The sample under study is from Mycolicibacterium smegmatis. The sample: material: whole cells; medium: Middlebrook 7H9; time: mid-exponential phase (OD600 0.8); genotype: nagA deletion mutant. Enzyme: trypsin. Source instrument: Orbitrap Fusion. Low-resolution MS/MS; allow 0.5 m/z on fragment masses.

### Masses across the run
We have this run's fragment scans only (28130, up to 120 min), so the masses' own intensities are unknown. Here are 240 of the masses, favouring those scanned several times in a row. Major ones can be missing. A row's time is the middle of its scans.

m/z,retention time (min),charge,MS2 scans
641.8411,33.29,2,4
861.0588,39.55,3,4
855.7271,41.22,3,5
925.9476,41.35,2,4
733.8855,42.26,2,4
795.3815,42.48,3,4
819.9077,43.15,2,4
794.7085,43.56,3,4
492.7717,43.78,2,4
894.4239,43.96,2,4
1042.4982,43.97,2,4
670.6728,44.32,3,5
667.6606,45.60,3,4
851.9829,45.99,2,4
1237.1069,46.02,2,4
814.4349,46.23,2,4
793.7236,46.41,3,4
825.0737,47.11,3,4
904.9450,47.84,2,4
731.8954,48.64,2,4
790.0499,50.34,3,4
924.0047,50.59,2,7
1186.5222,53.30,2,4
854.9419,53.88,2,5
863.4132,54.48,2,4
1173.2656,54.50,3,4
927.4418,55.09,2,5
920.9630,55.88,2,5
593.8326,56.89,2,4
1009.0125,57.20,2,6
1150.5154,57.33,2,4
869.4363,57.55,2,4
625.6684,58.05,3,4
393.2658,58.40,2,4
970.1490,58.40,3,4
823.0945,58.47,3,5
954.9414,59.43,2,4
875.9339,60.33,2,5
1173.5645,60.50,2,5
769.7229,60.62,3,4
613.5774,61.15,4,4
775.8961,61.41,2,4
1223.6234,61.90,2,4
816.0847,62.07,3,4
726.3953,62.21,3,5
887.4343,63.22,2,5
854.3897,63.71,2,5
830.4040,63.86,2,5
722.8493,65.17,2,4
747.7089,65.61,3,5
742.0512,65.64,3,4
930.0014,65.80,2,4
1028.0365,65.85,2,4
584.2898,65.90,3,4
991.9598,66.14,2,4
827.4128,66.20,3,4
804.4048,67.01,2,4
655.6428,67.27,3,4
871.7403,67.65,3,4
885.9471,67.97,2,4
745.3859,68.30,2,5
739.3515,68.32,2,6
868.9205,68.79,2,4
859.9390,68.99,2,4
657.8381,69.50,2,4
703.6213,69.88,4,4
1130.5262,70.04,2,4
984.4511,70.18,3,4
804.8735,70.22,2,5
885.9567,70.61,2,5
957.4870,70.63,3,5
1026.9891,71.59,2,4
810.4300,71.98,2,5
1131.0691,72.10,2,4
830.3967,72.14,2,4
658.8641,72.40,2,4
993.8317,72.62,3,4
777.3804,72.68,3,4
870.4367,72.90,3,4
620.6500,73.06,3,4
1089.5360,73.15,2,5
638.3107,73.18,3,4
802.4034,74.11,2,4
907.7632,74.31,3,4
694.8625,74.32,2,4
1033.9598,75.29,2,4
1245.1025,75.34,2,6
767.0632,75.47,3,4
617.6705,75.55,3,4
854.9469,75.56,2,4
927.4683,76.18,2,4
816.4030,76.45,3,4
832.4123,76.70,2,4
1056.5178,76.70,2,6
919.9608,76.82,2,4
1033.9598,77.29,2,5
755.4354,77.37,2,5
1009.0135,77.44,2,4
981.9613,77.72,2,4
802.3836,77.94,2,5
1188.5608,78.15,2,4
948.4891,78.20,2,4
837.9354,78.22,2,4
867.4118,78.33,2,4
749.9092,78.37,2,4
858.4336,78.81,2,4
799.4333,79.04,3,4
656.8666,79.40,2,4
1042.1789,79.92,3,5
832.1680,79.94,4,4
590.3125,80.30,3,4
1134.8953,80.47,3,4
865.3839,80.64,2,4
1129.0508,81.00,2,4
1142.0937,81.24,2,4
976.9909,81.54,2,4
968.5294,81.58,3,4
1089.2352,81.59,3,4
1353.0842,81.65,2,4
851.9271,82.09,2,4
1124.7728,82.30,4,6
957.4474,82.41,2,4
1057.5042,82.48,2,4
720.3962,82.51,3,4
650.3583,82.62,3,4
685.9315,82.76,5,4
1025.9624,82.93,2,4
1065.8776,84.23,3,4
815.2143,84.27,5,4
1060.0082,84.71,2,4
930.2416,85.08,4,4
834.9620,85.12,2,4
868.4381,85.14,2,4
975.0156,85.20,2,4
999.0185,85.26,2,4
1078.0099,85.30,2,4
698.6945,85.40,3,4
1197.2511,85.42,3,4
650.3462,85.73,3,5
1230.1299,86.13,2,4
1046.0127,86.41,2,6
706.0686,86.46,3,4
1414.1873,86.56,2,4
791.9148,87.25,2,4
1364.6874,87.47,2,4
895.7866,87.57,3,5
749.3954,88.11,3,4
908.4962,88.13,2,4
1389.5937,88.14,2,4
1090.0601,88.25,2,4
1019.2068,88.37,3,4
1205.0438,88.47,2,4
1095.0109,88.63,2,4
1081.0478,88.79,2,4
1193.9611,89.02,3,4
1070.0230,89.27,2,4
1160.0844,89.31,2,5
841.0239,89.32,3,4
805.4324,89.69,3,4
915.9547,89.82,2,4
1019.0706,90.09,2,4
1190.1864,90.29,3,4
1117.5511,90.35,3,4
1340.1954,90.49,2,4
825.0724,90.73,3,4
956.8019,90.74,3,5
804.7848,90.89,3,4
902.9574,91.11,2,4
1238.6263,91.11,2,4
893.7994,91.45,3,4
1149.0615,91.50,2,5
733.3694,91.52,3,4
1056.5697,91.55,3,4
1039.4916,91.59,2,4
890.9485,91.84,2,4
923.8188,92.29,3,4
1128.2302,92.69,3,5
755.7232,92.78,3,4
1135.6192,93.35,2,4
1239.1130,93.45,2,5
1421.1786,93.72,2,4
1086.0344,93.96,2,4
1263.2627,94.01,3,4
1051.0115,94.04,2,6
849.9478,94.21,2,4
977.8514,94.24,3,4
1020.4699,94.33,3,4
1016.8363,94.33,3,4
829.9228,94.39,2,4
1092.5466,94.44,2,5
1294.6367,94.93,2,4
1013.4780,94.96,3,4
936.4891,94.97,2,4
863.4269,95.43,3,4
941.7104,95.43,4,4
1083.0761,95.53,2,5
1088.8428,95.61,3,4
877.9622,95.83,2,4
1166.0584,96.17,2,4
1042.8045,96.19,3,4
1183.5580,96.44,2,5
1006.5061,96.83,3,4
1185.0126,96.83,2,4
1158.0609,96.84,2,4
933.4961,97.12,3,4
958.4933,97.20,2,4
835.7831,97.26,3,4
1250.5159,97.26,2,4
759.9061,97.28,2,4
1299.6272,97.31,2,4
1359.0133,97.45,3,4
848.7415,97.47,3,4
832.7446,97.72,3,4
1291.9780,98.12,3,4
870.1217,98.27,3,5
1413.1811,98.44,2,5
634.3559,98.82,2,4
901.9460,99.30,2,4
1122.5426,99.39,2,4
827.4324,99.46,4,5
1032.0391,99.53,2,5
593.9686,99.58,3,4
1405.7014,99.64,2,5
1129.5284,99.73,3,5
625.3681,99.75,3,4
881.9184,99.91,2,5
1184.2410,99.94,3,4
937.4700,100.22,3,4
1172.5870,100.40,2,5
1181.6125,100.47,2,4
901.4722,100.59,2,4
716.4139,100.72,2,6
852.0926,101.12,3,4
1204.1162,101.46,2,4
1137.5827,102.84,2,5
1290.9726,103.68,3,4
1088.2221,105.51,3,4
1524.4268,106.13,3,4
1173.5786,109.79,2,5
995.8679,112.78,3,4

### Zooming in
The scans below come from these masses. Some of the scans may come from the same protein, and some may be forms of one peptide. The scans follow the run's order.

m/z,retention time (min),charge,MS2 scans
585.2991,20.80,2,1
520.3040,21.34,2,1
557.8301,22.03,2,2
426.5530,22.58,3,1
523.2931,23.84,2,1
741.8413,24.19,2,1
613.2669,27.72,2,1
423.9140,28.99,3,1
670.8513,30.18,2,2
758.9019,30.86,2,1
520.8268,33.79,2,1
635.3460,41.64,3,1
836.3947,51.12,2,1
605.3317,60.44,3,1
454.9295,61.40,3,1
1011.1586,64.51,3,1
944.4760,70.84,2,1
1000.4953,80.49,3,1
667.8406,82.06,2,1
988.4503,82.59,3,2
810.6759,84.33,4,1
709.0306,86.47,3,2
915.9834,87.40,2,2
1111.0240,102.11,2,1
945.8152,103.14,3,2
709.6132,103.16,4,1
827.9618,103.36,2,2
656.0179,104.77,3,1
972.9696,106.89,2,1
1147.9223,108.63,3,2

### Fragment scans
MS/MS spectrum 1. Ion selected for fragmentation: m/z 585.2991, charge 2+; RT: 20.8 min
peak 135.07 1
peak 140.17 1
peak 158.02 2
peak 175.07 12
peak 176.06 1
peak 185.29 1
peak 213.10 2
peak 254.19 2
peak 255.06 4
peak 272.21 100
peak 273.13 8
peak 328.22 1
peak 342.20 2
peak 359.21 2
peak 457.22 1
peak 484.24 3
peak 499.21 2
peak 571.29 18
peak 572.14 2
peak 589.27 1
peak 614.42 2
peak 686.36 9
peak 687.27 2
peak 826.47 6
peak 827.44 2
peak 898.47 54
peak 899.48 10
Annotated peaks: y1 +R at 175.07, y2 +P at 272.21, y4 +PD at 484.24, b3 +LVD at 328.22, b5 +SR at 571.29, b6 +D at 686.36, b8 +PD at 898.47, y2-H2O at 254.19, y2-NH3 at 255.06, b5 isotope at 572.14, b6 isotope at 687.27, b8 isotope at 899.48
Peptide candidates:
1. LVDSRDPDPR 99%

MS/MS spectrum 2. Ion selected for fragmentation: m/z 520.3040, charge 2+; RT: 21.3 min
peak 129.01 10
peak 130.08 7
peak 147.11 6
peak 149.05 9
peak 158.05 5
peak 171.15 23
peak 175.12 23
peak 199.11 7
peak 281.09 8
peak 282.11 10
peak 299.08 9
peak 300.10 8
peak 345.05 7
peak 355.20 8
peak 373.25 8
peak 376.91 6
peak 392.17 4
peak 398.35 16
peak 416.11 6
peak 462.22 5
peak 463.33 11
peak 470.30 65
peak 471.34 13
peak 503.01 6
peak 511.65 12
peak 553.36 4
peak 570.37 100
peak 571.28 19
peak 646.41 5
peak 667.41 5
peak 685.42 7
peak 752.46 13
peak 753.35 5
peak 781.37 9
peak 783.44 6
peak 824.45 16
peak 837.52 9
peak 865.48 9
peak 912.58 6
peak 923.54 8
Annotated peaks: y1 +R at 175.12, y5 at 570.37, b4 at 470.30, b8 at 865.48, y1-NH3 at 158.05, y5-NH3 at 553.36, a8 at 837.52, p-H2O(2+) at 511.65, b4 isotope at 471.34, y5 isotope at 571.28
Peptide candidates:
1. EALRALPNR 35%
2. another sequence or form 65%

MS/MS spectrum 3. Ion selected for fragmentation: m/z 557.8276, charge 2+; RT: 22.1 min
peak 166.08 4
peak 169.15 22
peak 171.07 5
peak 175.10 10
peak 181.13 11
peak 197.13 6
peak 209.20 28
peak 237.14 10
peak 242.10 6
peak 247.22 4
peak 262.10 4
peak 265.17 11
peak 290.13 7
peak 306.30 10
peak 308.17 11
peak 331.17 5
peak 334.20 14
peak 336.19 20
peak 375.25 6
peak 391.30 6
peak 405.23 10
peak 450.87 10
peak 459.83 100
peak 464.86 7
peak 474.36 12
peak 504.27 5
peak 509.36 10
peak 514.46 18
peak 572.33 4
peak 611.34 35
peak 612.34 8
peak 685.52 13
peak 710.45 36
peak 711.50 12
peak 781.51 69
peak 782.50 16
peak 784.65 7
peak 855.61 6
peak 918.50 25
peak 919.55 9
Annotated peaks: y1 +R at 175.10, y2 +S at 262.10, y3 +I at 375.25, y4 +V at 474.36, y5 +H at 611.34, y6 +V at 710.45, y7 +A at 781.51, y7(2+) at 391.30, y8 +H at 918.50, y8(2+) at 459.83, y9(2+) +V at 509.36, b2 +PV at 197.13, b3 +H at 334.20, b4 +A at 405.23, b5 +V at 504.27, y8-H2O(2+) at 450.87, a2 at 169.15, y5(2+) or a3 at 306.30, y5 isotope at 612.34, y6 isotope at 711.50, y7 isotope at 782.50, y8 isotope at 919.55
Peptide candidates:
1. PVHAVHVISR 99%

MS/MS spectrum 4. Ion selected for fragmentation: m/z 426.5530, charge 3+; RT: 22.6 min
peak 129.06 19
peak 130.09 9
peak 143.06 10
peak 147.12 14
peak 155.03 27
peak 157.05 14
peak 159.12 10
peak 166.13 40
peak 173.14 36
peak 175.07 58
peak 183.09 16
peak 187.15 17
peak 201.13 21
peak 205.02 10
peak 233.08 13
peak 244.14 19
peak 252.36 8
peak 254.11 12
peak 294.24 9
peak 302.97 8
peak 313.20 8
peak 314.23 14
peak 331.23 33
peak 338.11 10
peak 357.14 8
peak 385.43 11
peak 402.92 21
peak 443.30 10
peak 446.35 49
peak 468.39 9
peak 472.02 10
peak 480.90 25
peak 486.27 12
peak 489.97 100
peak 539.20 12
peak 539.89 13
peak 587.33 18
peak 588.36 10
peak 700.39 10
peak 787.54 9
Annotated peaks: y1 +R at 175.07, y2 +R at 331.23, y2(2+) at 166.13, y4(2+) +GD at 252.36, y5(2+) +T at 302.97, y7(2+) +SL at 402.92, y9(2+) +SS at 489.97, y10(2+) +V at 539.20, b2 +EA at 201.13, y2-H2O at 313.20, y2-NH3 at 314.23, y4-NH3 at 486.27, y5-NH3 at 587.33, b2-H2O at 183.09, a2 at 173.14, y3 or y8(2+) at 446.35
Peptide candidates:
1. EAVSSSLTGDRR 99%

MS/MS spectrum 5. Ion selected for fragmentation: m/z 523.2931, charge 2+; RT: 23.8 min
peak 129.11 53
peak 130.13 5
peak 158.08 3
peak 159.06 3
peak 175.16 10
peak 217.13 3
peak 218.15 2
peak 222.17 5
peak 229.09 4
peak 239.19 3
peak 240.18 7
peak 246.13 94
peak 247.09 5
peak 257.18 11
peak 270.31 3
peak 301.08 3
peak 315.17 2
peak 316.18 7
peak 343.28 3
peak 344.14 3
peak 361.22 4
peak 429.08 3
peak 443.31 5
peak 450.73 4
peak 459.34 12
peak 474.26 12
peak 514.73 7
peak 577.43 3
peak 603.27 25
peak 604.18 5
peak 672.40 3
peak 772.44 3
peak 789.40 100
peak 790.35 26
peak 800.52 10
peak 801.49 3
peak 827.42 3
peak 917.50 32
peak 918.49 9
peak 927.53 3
Annotated peaks: y1 +R at 175.16, y2 +A at 246.13, y3 +D at 361.22, y4 +L at 474.26, y5 +E at 603.27, y6 +W at 789.40, y7 +K at 917.50, y7(2+) at 459.34, b2 +KK at 257.18, b3 +W at 443.31, b6 +ELD at 800.52, y1-NH3 at 158.08, b2-H2O at 239.19, b2-NH3 at 240.18, y5 isotope at 604.18, y6 isotope at 790.35, b6 isotope at 801.49, y7 isotope at 918.49
Peptide candidates:
1. KKWELDAR 90%

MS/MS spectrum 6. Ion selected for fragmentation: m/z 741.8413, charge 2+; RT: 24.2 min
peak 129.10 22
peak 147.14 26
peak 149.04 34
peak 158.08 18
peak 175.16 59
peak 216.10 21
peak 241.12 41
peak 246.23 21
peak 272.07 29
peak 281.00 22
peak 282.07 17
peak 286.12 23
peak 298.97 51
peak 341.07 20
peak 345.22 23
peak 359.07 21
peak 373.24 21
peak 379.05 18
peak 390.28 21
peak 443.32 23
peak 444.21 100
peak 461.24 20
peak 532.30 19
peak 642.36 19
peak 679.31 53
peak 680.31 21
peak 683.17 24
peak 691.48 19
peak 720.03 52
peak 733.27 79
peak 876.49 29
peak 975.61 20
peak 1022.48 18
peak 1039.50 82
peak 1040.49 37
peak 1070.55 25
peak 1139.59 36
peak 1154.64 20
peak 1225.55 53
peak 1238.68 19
Annotated peaks: y1 +R at 175.16, y2 +A at 246.23, y4 +SG at 390.28, y5 +A at 461.24, y6 +A at 532.30, y7 +F at 679.31, y10 +C(+57.02)AE at 1039.50, y11 +D at 1154.64, y12 +A at 1225.55, y13(2+) +R at 691.48, b4 at 444.21, b9 at 1022.48, y1-NH3 at 158.08, y3-NH3 at 286.12, y4-NH3 at 373.24, y5-H2O at 443.32, b2-NH3 at 241.12, p-H2O(2+) at 733.27, y7 isotope at 680.31, y10 isotope at 1040.49
Peptide candidates:
1. TRADC(+57.02)AEFAASGAR 99%

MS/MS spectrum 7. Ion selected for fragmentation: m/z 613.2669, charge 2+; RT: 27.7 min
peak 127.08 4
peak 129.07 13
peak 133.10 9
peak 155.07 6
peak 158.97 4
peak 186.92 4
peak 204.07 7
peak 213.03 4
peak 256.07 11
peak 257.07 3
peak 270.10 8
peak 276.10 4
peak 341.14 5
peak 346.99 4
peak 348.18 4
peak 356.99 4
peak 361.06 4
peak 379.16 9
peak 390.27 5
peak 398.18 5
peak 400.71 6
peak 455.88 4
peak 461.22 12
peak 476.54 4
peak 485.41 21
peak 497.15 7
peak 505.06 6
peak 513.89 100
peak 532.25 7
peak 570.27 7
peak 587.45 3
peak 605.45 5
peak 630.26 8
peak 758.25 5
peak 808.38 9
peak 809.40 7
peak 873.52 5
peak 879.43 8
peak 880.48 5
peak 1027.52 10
Against scan 6, this peptide measures about 257.15 Da lighter. The peaks in common include that scan's y5 and y6. Moved by the same mass: scan 6's b4 to 186.92 (b2 here).
Annotated peaks: y5 at 461.22, y6 +A at 532.25, y8 +EF at 808.38, y9 +A at 879.43, b2 +AD at 186.92, b3 +C(+57.02) at 346.99, a2 at 158.97, y9 isotope at 880.48
Peptide candidates:
1. ADC(+57.02)AEFAASGAR 99%

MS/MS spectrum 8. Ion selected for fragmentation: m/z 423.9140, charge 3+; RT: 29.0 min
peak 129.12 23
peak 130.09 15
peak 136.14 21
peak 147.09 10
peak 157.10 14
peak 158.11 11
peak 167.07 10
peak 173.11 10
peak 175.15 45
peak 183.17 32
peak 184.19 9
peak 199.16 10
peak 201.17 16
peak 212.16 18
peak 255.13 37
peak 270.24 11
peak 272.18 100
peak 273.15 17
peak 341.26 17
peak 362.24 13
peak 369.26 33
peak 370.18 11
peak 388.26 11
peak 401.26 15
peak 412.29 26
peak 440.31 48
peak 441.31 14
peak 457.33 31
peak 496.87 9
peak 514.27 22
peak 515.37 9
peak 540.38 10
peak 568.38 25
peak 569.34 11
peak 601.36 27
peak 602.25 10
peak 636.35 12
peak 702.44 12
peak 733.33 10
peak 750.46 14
Annotated peaks: y1 +R at 175.15, y2 +P at 272.18, y3 +E at 401.26, y3(2+) at 201.17, y4 +L at 514.27, y5 +S at 601.36, y6 +T at 702.44, b2 +RL at 270.24, b3 +V at 369.26, b4 +A at 440.31, b5 +Q at 568.38, y1-H2O at 157.10, y2-NH3 at 255.13, a1 at 129.12, a3 at 341.26, a4 at 412.29, b3 isotope at 370.18, b4 isotope at 441.31, y4 isotope at 515.37, b5 isotope at 569.34, y5 isotope at 602.25
Peptide candidates:
1. RLVAQTSLEPR 99%

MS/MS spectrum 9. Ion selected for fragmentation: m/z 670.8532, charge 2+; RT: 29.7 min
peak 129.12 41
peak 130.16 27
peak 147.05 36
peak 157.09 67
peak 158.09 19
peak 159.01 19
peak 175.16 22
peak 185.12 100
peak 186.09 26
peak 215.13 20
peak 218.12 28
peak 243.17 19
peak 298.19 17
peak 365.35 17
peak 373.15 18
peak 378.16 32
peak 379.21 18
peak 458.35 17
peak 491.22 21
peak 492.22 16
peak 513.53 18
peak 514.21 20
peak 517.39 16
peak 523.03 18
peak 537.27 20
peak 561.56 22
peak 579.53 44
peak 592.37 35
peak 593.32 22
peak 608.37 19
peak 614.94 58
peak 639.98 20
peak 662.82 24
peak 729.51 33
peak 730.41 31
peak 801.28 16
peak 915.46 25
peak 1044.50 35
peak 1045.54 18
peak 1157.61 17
Annotated peaks: y1 +K at 147.05, y2 +A at 218.12, y3 +C(+57.02) at 378.16, y4 +I at 491.22, y5 +T at 592.37, y6 +H at 729.51, y6(2+) at 365.35, b2 +IA at 185.12, b3 +L at 298.19, y1-H2O at 129.12, a2 at 157.09, p-NH3(2+) at 662.82
Peptide candidates:
1. IALENAHTIC(+57.02)AK 99%

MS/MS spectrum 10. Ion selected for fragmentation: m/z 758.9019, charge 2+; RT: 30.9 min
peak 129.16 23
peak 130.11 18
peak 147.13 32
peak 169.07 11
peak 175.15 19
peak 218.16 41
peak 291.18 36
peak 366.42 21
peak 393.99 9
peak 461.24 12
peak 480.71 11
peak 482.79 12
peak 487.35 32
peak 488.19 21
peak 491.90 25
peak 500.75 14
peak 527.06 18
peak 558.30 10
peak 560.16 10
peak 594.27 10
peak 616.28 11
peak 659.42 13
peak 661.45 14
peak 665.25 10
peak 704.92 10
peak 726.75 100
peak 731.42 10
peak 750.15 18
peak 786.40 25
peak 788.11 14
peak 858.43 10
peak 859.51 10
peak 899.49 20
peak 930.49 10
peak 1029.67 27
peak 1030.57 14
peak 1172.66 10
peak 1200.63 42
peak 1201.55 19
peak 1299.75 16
Annotated peaks: y1 +K at 147.13, y2 +A at 218.16, y7 at 731.42, y7(2+) at 366.42, b5 at 616.28, b7 +AV at 786.40, b8 +I at 899.49, b9(2+) +T at 500.75, b11 +AE at 1200.63, b12 +V at 1299.75, y1-H2O at 129.16, a6 at 659.42, a11 at 1172.66, p-H2O(2+) at 750.15, b11 isotope at 1201.55
Peptide candidates:
1. SRQEDAVITAEVAK 99%

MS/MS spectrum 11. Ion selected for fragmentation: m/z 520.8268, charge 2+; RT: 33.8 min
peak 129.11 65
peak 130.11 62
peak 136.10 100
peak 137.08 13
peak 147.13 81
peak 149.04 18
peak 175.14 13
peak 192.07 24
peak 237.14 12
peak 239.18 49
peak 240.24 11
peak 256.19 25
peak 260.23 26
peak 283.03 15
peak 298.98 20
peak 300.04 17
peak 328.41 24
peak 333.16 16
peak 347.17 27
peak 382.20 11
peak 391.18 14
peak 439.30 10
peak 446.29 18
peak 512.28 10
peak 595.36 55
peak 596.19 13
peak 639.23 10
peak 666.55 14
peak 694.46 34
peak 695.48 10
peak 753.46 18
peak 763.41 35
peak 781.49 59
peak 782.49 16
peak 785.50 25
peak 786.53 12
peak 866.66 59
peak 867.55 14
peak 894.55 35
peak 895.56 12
Annotated peaks: y1 +K at 147.13, y2 +L at 260.23, y3 +S at 347.17, y4 +V at 446.29, y7 +PLE at 785.50, b2 +VR at 256.19, b5 +PLE at 595.36, b6 +V at 694.46, b7 +S at 781.49, b8 +L at 894.55, y1-H2O at 129.11, b2-NH3 at 239.18, b7-H2O at 763.41, a7 at 753.46, b5 isotope at 596.19, b6 isotope at 695.48, b7 isotope at 782.49, y7 isotope at 786.53, b8 isotope at 895.56
Peptide candidates:
1. VRPLEVSLK 99%

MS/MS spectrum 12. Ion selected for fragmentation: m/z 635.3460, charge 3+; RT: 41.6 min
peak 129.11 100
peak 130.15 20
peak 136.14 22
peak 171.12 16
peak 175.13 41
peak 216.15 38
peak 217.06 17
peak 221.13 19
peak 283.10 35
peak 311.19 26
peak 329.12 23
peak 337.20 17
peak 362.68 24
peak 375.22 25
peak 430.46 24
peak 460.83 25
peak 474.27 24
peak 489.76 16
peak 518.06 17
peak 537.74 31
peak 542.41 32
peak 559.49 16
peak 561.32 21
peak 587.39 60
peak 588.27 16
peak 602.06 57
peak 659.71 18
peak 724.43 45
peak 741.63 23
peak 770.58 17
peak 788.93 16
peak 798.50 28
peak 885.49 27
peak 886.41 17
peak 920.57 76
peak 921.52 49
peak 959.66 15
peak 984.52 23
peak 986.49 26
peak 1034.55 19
Annotated peaks: y1 +R at 175.13, y3 +TV at 375.22, y4 +V at 474.27, y5 +L at 587.39, y6 +H at 724.43, y6(2+) at 362.68, y8 +PV at 920.57, y8(2+) at 460.83, y9 +N at 1034.55, y9(2+) at 518.06, y11(2+) +PA at 602.06, b2 +SK at 216.15, b3 +I at 329.12, b9 at 984.52, b3-H2O at 311.19, y12(2+) or b12(2+) at 659.71, y5 isotope at 588.27, y8 isotope at 921.52
Peptide candidates:
1. SKIEEDPANPVHLVTVR 99%

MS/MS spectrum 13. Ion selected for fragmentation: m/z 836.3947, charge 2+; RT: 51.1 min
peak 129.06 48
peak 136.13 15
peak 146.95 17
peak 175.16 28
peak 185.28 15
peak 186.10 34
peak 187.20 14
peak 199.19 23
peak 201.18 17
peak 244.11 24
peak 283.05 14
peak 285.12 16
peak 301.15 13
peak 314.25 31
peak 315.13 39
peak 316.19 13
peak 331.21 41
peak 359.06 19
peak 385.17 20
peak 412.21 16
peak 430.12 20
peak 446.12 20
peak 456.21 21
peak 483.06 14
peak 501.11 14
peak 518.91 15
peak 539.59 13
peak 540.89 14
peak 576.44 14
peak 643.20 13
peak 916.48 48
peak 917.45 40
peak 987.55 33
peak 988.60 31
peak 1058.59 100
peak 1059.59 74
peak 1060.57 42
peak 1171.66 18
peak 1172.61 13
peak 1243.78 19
Annotated peaks: y1 +R at 175.16, y8 at 916.48, y9 +A at 987.55, y10 +A at 1058.59, y11 +I at 1171.66, b3 +ADG at 244.11, b4 +G at 301.15, b5 +E at 430.12, b6 +A at 501.11, b4-H2O at 283.05, b5-H2O at 412.21, y10 isotope at 1059.59, y11 isotope at 1172.61
Peptide candidates:
1. ADGGEAIAAPEDELASR 99%

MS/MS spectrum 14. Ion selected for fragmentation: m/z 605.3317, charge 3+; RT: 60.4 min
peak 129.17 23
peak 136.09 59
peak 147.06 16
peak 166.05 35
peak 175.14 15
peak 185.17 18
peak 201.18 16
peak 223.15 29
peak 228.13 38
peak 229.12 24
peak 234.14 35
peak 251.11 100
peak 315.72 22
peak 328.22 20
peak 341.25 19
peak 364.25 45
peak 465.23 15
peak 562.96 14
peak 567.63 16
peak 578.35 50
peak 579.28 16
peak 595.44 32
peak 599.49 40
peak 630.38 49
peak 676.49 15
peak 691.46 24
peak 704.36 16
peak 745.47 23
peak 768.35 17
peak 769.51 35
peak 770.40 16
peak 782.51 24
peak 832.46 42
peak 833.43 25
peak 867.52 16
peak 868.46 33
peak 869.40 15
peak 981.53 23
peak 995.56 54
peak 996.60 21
Annotated peaks: y1 +K at 147.06, y5 at 630.38, y5(2+) at 315.72, y6 +D at 745.47, y7 +S at 832.46, y8 +Y at 995.56, y11(2+) +DLQ at 676.49, y13(2+) +LV at 782.51, y14(3+) +H at 567.63, b2 +LH at 251.11, b3 +L at 364.25, b5 +VD at 578.35, b6 +L at 691.46, y1-H2O at 129.17, a2 at 223.15, p-H2O(3+) at 599.49, immonium Y at 136.09, b5 isotope at 579.28, y7 isotope at 833.43, y8 isotope at 996.60
Peptide candidates:
1. LHLVDLQYSDVRLDK 99%

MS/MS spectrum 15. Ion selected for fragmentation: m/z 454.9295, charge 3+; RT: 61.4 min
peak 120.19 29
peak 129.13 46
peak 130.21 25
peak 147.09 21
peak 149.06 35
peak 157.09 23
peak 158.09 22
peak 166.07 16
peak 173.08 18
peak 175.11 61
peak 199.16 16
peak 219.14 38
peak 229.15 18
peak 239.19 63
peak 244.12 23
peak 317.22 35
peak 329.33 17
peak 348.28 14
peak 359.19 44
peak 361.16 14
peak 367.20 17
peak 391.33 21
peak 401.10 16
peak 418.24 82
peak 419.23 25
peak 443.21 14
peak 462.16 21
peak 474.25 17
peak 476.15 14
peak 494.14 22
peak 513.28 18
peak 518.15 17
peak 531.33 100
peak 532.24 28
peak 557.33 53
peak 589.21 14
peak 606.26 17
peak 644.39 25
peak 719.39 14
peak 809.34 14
Annotated peaks: y1 +R at 175.11, y3 +AA at 317.22, y4 +T at 418.24, y5 +L at 531.33, y6 +L at 644.39, y8(2+) +QL at 443.21, b5 at 606.26, b6 +L at 719.39, y1-H2O at 157.09, y2-NH3 at 229.15, y5-H2O at 513.28, b2-NH3 at 199.16, b5-NH3 at 589.21, immonium F at 120.19, y4 isotope at 419.23, y5 isotope at 532.24
Peptide candidates:
1. SKFDQLLLTAAR 98%

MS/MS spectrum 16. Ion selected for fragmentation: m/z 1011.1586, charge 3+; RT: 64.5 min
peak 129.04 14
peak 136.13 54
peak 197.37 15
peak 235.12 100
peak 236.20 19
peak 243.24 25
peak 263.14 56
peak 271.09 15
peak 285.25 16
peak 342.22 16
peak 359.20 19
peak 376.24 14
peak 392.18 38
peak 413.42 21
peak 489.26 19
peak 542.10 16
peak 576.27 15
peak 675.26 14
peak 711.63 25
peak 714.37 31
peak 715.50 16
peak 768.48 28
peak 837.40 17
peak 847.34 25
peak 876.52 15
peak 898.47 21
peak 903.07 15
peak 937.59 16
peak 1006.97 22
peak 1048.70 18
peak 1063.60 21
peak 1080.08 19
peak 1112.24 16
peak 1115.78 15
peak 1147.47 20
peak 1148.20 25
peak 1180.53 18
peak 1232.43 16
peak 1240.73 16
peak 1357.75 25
Annotated peaks: y3 +AIR at 359.20, y7 at 714.37, y11 at 1180.53, b2 +YV at 263.14, b3 +E at 392.18, b5 +LA at 576.27, b6 +V at 675.26, b11 at 1147.47, y2-NH3 at 271.09, y3-NH3 at 342.22, a2 at 235.12, immonium Y at 136.13, y7 isotope at 715.50
Peptide candidates:
1. YVELAVAQADSGAHVVGPSGM(+15.99)M(+15.99)DGQVAAIR 90%

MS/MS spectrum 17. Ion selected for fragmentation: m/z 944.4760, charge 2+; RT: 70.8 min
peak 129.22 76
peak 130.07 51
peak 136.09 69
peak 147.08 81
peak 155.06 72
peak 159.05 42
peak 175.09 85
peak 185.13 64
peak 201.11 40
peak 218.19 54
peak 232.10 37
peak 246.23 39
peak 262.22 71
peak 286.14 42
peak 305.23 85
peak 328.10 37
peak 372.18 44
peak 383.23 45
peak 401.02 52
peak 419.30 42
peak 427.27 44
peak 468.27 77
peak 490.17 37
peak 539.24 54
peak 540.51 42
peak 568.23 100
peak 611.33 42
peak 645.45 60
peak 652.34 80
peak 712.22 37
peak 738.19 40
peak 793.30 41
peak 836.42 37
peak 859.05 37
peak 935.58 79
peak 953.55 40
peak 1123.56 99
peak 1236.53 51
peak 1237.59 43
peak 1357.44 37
Annotated peaks: y1 +K at 147.08, y2 +A at 218.19, y3 +S at 305.23, y4 +Y at 468.27, y5 +A at 539.24, y6 +L at 652.34, y8 +AI at 836.42, b3 +DGL at 286.14, b4 +D at 401.02, b12 at 1123.56, b13 +I at 1236.53, b2-H2O at 155.06, b4-H2O at 383.23, immonium Y at 136.09, b13 isotope at 1237.59
Peptide candidates:
1. DGLDAAGHTDVAILAYSAK 99%

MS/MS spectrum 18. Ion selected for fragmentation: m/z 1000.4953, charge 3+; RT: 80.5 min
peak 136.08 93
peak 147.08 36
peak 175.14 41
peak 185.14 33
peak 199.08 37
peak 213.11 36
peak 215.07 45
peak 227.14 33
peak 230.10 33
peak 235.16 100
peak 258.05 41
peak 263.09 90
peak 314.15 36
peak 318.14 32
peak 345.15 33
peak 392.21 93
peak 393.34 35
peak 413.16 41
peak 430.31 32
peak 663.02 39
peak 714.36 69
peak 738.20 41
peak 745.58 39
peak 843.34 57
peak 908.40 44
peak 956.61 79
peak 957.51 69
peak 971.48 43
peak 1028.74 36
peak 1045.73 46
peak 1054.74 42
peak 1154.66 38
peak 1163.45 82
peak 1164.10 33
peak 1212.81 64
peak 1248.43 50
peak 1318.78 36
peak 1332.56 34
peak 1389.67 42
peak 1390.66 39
Compared with scan 16, this peptide measures about 31.99 Da lighter. The peaks in common include scan 16's b2, b3 and y7.
Annotated peaks: y1 +R at 175.14, y4 +AAI at 430.31, y7 +GQV at 714.36, y13 at 1332.56, y14 +G at 1389.67, y25(2+) at 1212.81, y26(2+) +A at 1248.43, b2 +YV at 263.09, b3 +E at 392.21, a2 at 235.16, immonium Y at 136.08, b3 isotope at 393.34, y14 isotope at 1390.66
Peptide candidates:
1. YVELAVAQADSGAHVVGPSGMMDGQVAAIR 90%

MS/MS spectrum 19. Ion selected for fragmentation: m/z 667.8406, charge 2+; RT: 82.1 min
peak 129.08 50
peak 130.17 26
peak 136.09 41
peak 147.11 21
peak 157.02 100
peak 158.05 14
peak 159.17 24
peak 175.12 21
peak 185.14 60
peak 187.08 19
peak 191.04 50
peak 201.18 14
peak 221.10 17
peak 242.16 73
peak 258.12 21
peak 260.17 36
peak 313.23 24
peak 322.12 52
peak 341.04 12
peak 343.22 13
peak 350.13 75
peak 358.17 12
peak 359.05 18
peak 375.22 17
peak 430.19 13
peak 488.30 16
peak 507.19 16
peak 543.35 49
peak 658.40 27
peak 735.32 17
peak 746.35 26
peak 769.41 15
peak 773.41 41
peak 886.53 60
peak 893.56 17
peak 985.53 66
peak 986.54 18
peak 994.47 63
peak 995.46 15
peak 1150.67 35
Annotated peaks: y1 +R at 175.12, y3 +PA at 343.22, y4 +S at 430.19, y5 +I at 543.35, y6 +D at 658.40, y7 +D at 773.41, y8 +I at 886.53, y9 +V at 985.53, b2 +YW at 350.13, a2 at 322.12, immonium W at 159.17, y9 isotope at 986.54
Peptide candidates:
1. YWVIDDISPAR 99%

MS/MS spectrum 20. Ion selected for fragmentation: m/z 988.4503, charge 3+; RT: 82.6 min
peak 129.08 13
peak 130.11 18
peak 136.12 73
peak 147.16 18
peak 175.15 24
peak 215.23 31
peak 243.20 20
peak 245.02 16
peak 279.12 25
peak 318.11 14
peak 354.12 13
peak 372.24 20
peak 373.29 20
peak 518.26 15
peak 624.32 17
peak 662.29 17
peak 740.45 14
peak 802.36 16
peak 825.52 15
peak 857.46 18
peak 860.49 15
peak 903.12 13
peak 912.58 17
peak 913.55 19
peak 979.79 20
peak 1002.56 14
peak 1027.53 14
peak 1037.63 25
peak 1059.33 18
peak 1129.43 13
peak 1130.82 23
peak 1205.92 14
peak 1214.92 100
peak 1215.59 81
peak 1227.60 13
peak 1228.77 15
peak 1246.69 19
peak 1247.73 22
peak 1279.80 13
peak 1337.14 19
Annotated peaks: y1 +R at 175.15, y5 at 662.29, y6 +Y at 825.52, y7 +S at 912.58, y8 +D at 1027.53, y10 +VT at 1227.60, y17(2+) at 1037.63, y19(2+) +SV at 1130.82, y21(2+) +PA at 1214.92, b2 +GA at 129.08, b5-H2O at 518.26, immonium Y at 136.12
Peptide candidates:
1. GAYDEPASVAYRDPDEVTDSYLTC(+57.02)LR 90%

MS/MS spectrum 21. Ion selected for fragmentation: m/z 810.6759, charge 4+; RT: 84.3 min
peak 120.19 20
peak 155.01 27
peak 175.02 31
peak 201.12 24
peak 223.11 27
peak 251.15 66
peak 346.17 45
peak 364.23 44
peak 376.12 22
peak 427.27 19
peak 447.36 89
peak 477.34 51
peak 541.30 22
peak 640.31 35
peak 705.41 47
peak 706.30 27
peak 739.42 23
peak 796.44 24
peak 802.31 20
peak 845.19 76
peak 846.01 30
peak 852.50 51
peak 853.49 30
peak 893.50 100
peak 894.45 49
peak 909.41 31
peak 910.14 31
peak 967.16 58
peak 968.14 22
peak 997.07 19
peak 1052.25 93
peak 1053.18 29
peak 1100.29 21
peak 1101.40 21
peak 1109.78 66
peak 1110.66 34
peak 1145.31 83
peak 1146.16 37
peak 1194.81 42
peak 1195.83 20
Annotated peaks: y1 +R at 175.02, y4 +QHT at 541.30, y5 +V at 640.31, y6 +V at 739.42, y7 +G at 796.44, y8 +P at 893.50, y8(2+) at 447.36, y15(2+) at 845.19, y16(2+) +E at 909.41, y17(2+) +D at 967.16, y19(2+) +GI at 1052.25, y20(2+) +D at 1109.78, y21(2+) +A at 1145.31, y22(2+) +V at 1194.81, b2 +HL at 251.15, b3 +I at 364.23, b4 +L at 477.34, b6 +PM at 705.41, b7 +F at 852.50, a2 at 223.11, immonium F at 120.19, b6 isotope at 706.30, b7 isotope at 853.49, y8 isotope at 894.45
Peptide candidates:
1. HLILPMFVADGIDEPRPINSMPGVVQHTR 99%

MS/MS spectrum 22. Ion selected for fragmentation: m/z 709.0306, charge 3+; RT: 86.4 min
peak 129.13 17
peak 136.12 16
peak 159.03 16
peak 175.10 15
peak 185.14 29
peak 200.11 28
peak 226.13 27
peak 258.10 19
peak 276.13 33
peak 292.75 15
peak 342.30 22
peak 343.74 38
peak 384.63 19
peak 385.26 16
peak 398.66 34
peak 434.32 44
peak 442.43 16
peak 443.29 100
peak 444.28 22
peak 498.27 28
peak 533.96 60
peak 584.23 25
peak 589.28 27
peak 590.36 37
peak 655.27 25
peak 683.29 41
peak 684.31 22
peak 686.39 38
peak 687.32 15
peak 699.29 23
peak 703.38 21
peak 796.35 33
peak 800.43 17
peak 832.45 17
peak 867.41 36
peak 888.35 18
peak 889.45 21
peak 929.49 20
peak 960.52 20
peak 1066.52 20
Annotated peaks: y1 +R at 175.10, y2 +T at 276.13, y5 +PTD at 589.28, y6 +P at 686.39, y6(2+) at 343.74, y7 +N at 800.43, y8 +E at 929.49, b4 at 443.29, b6 +QQ at 699.29, y2-H2O at 258.10, a2 at 185.14, p-H2O(3+) at 703.38, b4 isotope at 444.28, y6 isotope at 687.32
Peptide candidates:
1. LVTEQQVLDAVENPPTDTR 90%

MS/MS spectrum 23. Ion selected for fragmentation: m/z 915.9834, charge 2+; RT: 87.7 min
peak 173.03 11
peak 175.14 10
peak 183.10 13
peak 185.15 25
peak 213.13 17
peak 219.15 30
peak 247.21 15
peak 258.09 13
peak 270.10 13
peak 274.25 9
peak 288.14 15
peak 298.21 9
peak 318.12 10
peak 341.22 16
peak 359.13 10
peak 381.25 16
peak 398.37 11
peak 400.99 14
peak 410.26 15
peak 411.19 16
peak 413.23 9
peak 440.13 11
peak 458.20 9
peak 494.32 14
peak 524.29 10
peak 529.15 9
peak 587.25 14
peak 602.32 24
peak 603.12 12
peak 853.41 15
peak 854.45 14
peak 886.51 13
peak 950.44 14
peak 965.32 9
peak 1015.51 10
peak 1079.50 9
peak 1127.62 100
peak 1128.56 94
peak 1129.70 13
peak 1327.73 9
Annotated peaks: y1 +R at 175.14, y2 +L at 288.14, y3 +A at 359.13, y6 +ATA at 602.32, y11 at 1127.62, y13 +TV at 1327.73, b2 +FV at 247.21, b3 +A at 318.12, y2-H2O at 270.10, y3-H2O at 341.22, y4-NH3 at 413.23, b6-H2O at 587.25, a2 at 219.15, y6 isotope at 603.12
Peptide candidates:
1. FVAGETVPEALDATAALR 90%

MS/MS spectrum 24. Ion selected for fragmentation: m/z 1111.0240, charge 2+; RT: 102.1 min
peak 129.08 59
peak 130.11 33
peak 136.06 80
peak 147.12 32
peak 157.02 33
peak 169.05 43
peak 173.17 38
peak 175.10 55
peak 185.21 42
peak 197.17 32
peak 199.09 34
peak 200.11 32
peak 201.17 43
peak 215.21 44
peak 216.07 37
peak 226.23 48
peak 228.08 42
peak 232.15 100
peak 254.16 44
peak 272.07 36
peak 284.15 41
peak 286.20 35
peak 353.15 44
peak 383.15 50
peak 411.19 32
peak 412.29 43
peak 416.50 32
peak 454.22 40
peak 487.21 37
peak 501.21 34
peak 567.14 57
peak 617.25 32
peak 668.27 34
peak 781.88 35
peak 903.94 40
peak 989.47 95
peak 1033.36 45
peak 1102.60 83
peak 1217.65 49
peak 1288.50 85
Annotated peaks: y1 +R at 175.10, y2 +G at 232.15, y5 +GYD at 567.14, y6 +T at 668.27, y9 +SSF at 989.47, y10 +I at 1102.60, y11 +D at 1217.65, y12 +A at 1288.50, b3 +GLT at 272.07, b3-H2O at 254.16, immonium Y at 136.06
Peptide candidates:
1. GLTNATFEVADISSFTGYDGR 90%

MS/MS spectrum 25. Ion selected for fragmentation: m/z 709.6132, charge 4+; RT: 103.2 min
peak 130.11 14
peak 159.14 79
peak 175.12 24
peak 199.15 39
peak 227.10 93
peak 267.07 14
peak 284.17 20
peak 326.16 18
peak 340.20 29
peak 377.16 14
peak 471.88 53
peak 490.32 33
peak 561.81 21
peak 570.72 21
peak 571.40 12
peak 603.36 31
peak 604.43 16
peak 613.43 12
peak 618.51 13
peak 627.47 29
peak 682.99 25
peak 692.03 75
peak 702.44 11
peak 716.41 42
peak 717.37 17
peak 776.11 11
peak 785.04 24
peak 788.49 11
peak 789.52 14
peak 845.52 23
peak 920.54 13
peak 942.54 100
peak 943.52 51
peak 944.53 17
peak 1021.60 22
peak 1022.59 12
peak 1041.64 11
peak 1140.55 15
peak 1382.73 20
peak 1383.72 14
Annotated peaks: y1 +R at 175.12, y3 +SD at 377.16, y4 +L at 490.32, y5 +I at 603.36, y6 +L at 716.41, y7 +E at 845.52, y8 +P at 942.54, y8(2+) at 471.88, y9 +V at 1041.64, b2 +EH at 267.07, b10 at 1140.55, b10(2+) at 570.72, b11(2+) +I at 627.47, b12 +E at 1382.73, b12(2+) at 692.03, b13(2+) +W at 785.04, b6-H2O at 702.44, b12-H2O(2+) at 682.99, b13-H2O(2+) at 776.11, a3 at 340.20, immonium W at 159.14, y5 isotope at 604.43, y6 isotope at 717.37, y8 isotope at 943.52, b12 isotope at 1383.72
Peptide candidates:
1. EHTVRPTDFGIEWPEVPELILSDR 99%

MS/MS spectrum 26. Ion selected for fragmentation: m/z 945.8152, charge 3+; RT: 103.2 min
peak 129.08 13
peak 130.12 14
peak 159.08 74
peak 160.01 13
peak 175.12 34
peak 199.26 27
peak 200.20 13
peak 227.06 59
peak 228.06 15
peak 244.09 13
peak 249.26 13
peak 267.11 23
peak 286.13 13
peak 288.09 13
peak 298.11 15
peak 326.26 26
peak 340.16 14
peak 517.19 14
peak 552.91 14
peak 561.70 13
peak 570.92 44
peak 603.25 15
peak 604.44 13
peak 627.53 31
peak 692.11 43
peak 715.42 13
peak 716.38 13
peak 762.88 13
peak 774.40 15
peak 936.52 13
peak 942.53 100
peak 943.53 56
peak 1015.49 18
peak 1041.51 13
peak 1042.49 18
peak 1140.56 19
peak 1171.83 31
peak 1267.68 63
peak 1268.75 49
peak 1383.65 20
Same neutral mass as scan 25, in a different charge state and at about the same time. The peaks in common include scan 25's b10, b10(2+), b11(2+), b12(2+), y1, y5, y8 and y9.
Annotated peaks: y1 +R at 175.12, y5 at 603.25, y8 +PEL at 942.53, y9 +V at 1041.51, y11 +PE at 1267.68, b2 +EH at 267.11, b8 at 936.52, b10 +FG at 1140.56, b10(2+) at 570.92, b11(2+) +I at 627.53, b12(2+) +E at 692.11, a3 at 340.16, immonium W at 159.08, y8 isotope at 943.53, y11 isotope at 1268.75
Peptide candidates:
1. EHTVRPTDFGIEWPEVPELILSDR 90%

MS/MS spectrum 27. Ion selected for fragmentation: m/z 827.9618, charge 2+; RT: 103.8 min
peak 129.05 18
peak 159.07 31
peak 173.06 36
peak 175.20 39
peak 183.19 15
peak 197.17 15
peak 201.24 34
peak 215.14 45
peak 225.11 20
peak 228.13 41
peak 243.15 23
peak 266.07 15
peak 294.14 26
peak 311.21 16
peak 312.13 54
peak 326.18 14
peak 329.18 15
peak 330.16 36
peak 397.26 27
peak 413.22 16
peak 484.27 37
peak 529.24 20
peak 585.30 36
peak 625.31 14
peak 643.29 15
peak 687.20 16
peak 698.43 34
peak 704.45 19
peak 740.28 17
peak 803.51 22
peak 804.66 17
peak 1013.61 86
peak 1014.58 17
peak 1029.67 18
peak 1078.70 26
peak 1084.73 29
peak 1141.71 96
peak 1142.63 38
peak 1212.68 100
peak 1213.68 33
Annotated peaks: y1 +R at 175.20, y4 +PVL at 484.27, y5 +T at 585.30, y6 +I at 698.43, y8 +WE at 1013.61, y9 +A at 1084.73, y10 +G at 1141.71, y11 +A at 1212.68, b2 +EL at 243.15, b3 +S at 330.16, b2-H2O at 225.11, b3-H2O at 312.13, a2 at 215.14, immonium W at 159.07, y8 isotope at 1014.58, y10 isotope at 1142.63, y11 isotope at 1213.68
Peptide candidates:
1. ELSIAGAWEITPVLR 99%

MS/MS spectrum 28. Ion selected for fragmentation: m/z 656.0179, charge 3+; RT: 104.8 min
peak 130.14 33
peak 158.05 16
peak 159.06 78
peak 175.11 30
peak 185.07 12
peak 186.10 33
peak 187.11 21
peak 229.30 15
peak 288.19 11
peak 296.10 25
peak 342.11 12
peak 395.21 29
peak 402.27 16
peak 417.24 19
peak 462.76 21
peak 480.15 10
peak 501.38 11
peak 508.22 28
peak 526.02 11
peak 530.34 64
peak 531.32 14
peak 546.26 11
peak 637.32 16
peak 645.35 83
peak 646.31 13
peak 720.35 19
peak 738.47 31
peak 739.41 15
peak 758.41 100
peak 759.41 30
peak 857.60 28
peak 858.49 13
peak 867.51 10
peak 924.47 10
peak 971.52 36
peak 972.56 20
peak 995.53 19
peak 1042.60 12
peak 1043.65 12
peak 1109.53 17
Annotated peaks: y1 +R at 175.11, y3 +LE at 417.24, y4 +L at 530.34, y5 +D at 645.35, y6 +L at 758.41, y7 +V at 857.60, y8 +N at 971.52, y9 +A at 1042.60, b3 +ASH at 296.10, b4 +V at 395.21, b5 +I at 508.22, b6 +E at 637.32, b7 +T at 738.47, b8 +W at 924.47, b8(2+) at 462.76, b9 +A at 995.53, b10 +N at 1109.53, y1-NH3 at 158.05, b7-H2O at 720.35, b10-H2O(2+) at 546.26, y4 isotope at 531.32, y5 isotope at 646.31, b7 isotope at 739.41, y6 isotope at 759.41, y7 isotope at 858.49, y8 isotope at 972.56
Peptide candidates:
1. ASHVIETWANVLDLLER 99%

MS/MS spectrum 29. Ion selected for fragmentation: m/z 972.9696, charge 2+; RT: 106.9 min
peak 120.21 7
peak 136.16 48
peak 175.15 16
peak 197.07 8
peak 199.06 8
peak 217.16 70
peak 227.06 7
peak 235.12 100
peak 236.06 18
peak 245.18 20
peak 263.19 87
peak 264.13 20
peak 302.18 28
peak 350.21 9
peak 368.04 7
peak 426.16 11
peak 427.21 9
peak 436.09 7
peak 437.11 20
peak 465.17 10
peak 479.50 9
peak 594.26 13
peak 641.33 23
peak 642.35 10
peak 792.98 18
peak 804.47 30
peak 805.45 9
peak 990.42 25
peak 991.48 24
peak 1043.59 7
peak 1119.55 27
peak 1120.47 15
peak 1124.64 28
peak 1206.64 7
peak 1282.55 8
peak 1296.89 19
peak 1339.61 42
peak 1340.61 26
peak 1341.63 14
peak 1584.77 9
Annotated peaks: y1 +R at 175.15, y5 at 641.33, y6 +Y at 804.47, y7 +W at 990.42, y8 +E at 1119.55, y9 +Y at 1282.55, y10 +G at 1339.61, b2 +VY at 263.19, b2-H2O at 245.18, a2 at 235.12, immonium F at 120.21, immonium Y at 136.16, y5 isotope at 642.35, y6 isotope at 805.45, y8 isotope at 1120.47, y10 isotope at 1340.61
Peptide candidates:
1. VYVPFGYEWYGYFVR 99%

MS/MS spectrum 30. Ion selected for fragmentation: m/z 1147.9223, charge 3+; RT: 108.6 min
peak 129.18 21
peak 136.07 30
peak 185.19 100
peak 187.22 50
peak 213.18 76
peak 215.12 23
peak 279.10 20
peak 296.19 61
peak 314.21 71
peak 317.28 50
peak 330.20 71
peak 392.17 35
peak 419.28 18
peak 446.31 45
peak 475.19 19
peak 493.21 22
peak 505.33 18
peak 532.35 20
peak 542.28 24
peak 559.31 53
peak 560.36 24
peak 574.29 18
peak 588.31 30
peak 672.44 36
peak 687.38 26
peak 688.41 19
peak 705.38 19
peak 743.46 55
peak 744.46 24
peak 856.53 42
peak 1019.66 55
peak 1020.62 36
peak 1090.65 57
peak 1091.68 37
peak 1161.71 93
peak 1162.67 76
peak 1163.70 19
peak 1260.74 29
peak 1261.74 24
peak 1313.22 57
Annotated peaks: y3 +GLK at 317.28, y4 +E at 446.31, y5 +L at 559.31, y6 +L at 672.44, y7 +A at 743.46, y8 +L at 856.53, y9 +Y at 1019.66, y10 +A at 1090.65, y11 +A at 1161.71, y12 +V at 1260.74, b2 +LV at 213.18, b3 +T at 314.21, b5 +ID at 542.28, b6 +Y at 705.38, y1-H2O at 129.18, b3-H2O at 296.19, b6-H2O at 687.38, a2 at 185.19, immonium Y at 136.07, y5 isotope at 560.36, y7 isotope at 744.46, y9 isotope at 1020.62, y11 isotope at 1162.67, y12 isotope at 1261.74
Peptide candidates:
1. LVTIDYLGEDTTSKEDADNTVAAYLALLEGLK 90%

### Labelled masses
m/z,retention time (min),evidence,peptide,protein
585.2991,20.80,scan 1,LVDSRDPDPR,dop
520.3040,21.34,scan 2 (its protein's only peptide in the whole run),EALRALPNR (only a guess),"Oxidoreductase molybdopterin binding domain, putative (A0R682), if the peptide is right (rests on one peptide)"
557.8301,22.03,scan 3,PVHAVHVISR,dop
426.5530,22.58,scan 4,EAVSSSLTGDRR,hemB
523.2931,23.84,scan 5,KKWELDAR,-
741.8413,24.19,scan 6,TRADC(+57.02)AEFAASGAR,proline dehydrogenase (I7FRM7)
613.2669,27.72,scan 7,ADC(+57.02)AEFAASGAR,proline dehydrogenase (I7FRM7)
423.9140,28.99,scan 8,RLVAQTSLEPR,hemB
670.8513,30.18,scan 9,IALENAHTIC(+57.02)AK,proline dehydrogenase (I7FRM7)
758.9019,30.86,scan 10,SRQEDAVITAEVAK,PAS/PAC sensor protein (I7FDL9)
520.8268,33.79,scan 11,VRPLEVSLK,proline dehydrogenase (I7FRM7)
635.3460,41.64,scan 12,SKIEEDPANPVHLVTVR,regX3
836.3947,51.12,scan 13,ADGGEAIAAPEDELASR,"Transcriptional regulator, MerR family (I7GA51)"
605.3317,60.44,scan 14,LHLVDLQYSDVRLDK,dop
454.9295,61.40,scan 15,SKFDQLLLTAAR,PAS/PAC sensor protein (I7FDL9)
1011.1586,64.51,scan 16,YVELAVAQADSGAHVVGPSGM(+15.99)M(+15.99)DGQVAAIR,hemB
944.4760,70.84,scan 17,DGLDAAGHTDVAILAYSAK,hemB
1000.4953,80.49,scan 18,YVELAVAQADSGAHVVGPSGMMDGQVAAIR,hemB
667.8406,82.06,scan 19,YWVIDDISPAR,Thiopurine S-methyltransferase (Tpmt) superfamily protein (A0QVD8)
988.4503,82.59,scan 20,GAYDEPASVAYRDPDEVTDSYLTC(+57.02)LR,proline dehydrogenase (I7FRM7)
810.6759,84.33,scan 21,HLILPMFVADGIDEPRPINSMPGVVQHTR,hemB
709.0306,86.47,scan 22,LVTEQQVLDAVENPPTDTR,dop
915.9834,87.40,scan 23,FVAGETVPEALDATAALR,proline dehydrogenase (I7FRM7)
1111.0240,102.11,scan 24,GLTNATFEVADISSFTGYDGR,Thiopurine S-methyltransferase (Tpmt) superfamily protein (A0QVD8)
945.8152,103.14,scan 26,EHTVRPTDFGIEWPEVPELILSDR,rmlC
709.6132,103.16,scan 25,EHTVRPTDFGIEWPEVPELILSDR,rmlC
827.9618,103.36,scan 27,ELSIAGAWEITPVLR,rmlC
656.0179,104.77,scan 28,ASHVIETWANVLDLLER,dop
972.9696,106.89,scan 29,VYVPFGYEWYGYFVR,proline dehydrogenase (I7FRM7)
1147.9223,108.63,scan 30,LVTIDYLGEDTTSKEDADNTVAAYLALLEGLK,proline dehydrogenase (I7FRM7)

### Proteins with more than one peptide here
- Scans 1, 3, 14, 22 and 28: 5 peptides of Pup deamidase/depupylase (dop, A0QZ49). These scans cover residues 283-292, 324-350, 384-398 and 413-431 of its 498 residues.
- Scans 4, 8, 16, 17, 18 and 21: 5 peptides of Delta-aminolevulinic acid dehydratase (hemB, A0QR20). These scans cover residues 19-58, 151-199 and 210-221 of its 326 residues.
- Scans 6, 7, 9, 11, 20, 23, 29 and 30: 8 peptides of proline dehydrogenase (MSMEI_4989, I7FRM7). These scans cover residues 38-55, 60-91, 98-106, 121-132, 178-191, 197-222 and 283-297 of its 317 residues.
- Scans 10 and 15: 2 peptides of PAS/PAC sensor protein (MSMEI_0527, I7FDL9). These scans cover residues 135-148 and 212-223 of its 237 residues.
- Scans 19 and 24: 2 peptides of Thiopurine S-methyltransferase (Tpmt) superfamily protein (MSMEG_2539, A0QVD8). These scans cover residues 90-110 and 176-186 of its 226 residues.
- Scans 25, 26 and 27: 2 peptides of dTDP-4-dehydrorhamnose 3,5-epimerase (rmlC, A0QSK5). These scans cover residues 5-19 and 143-166 of its 201 residues.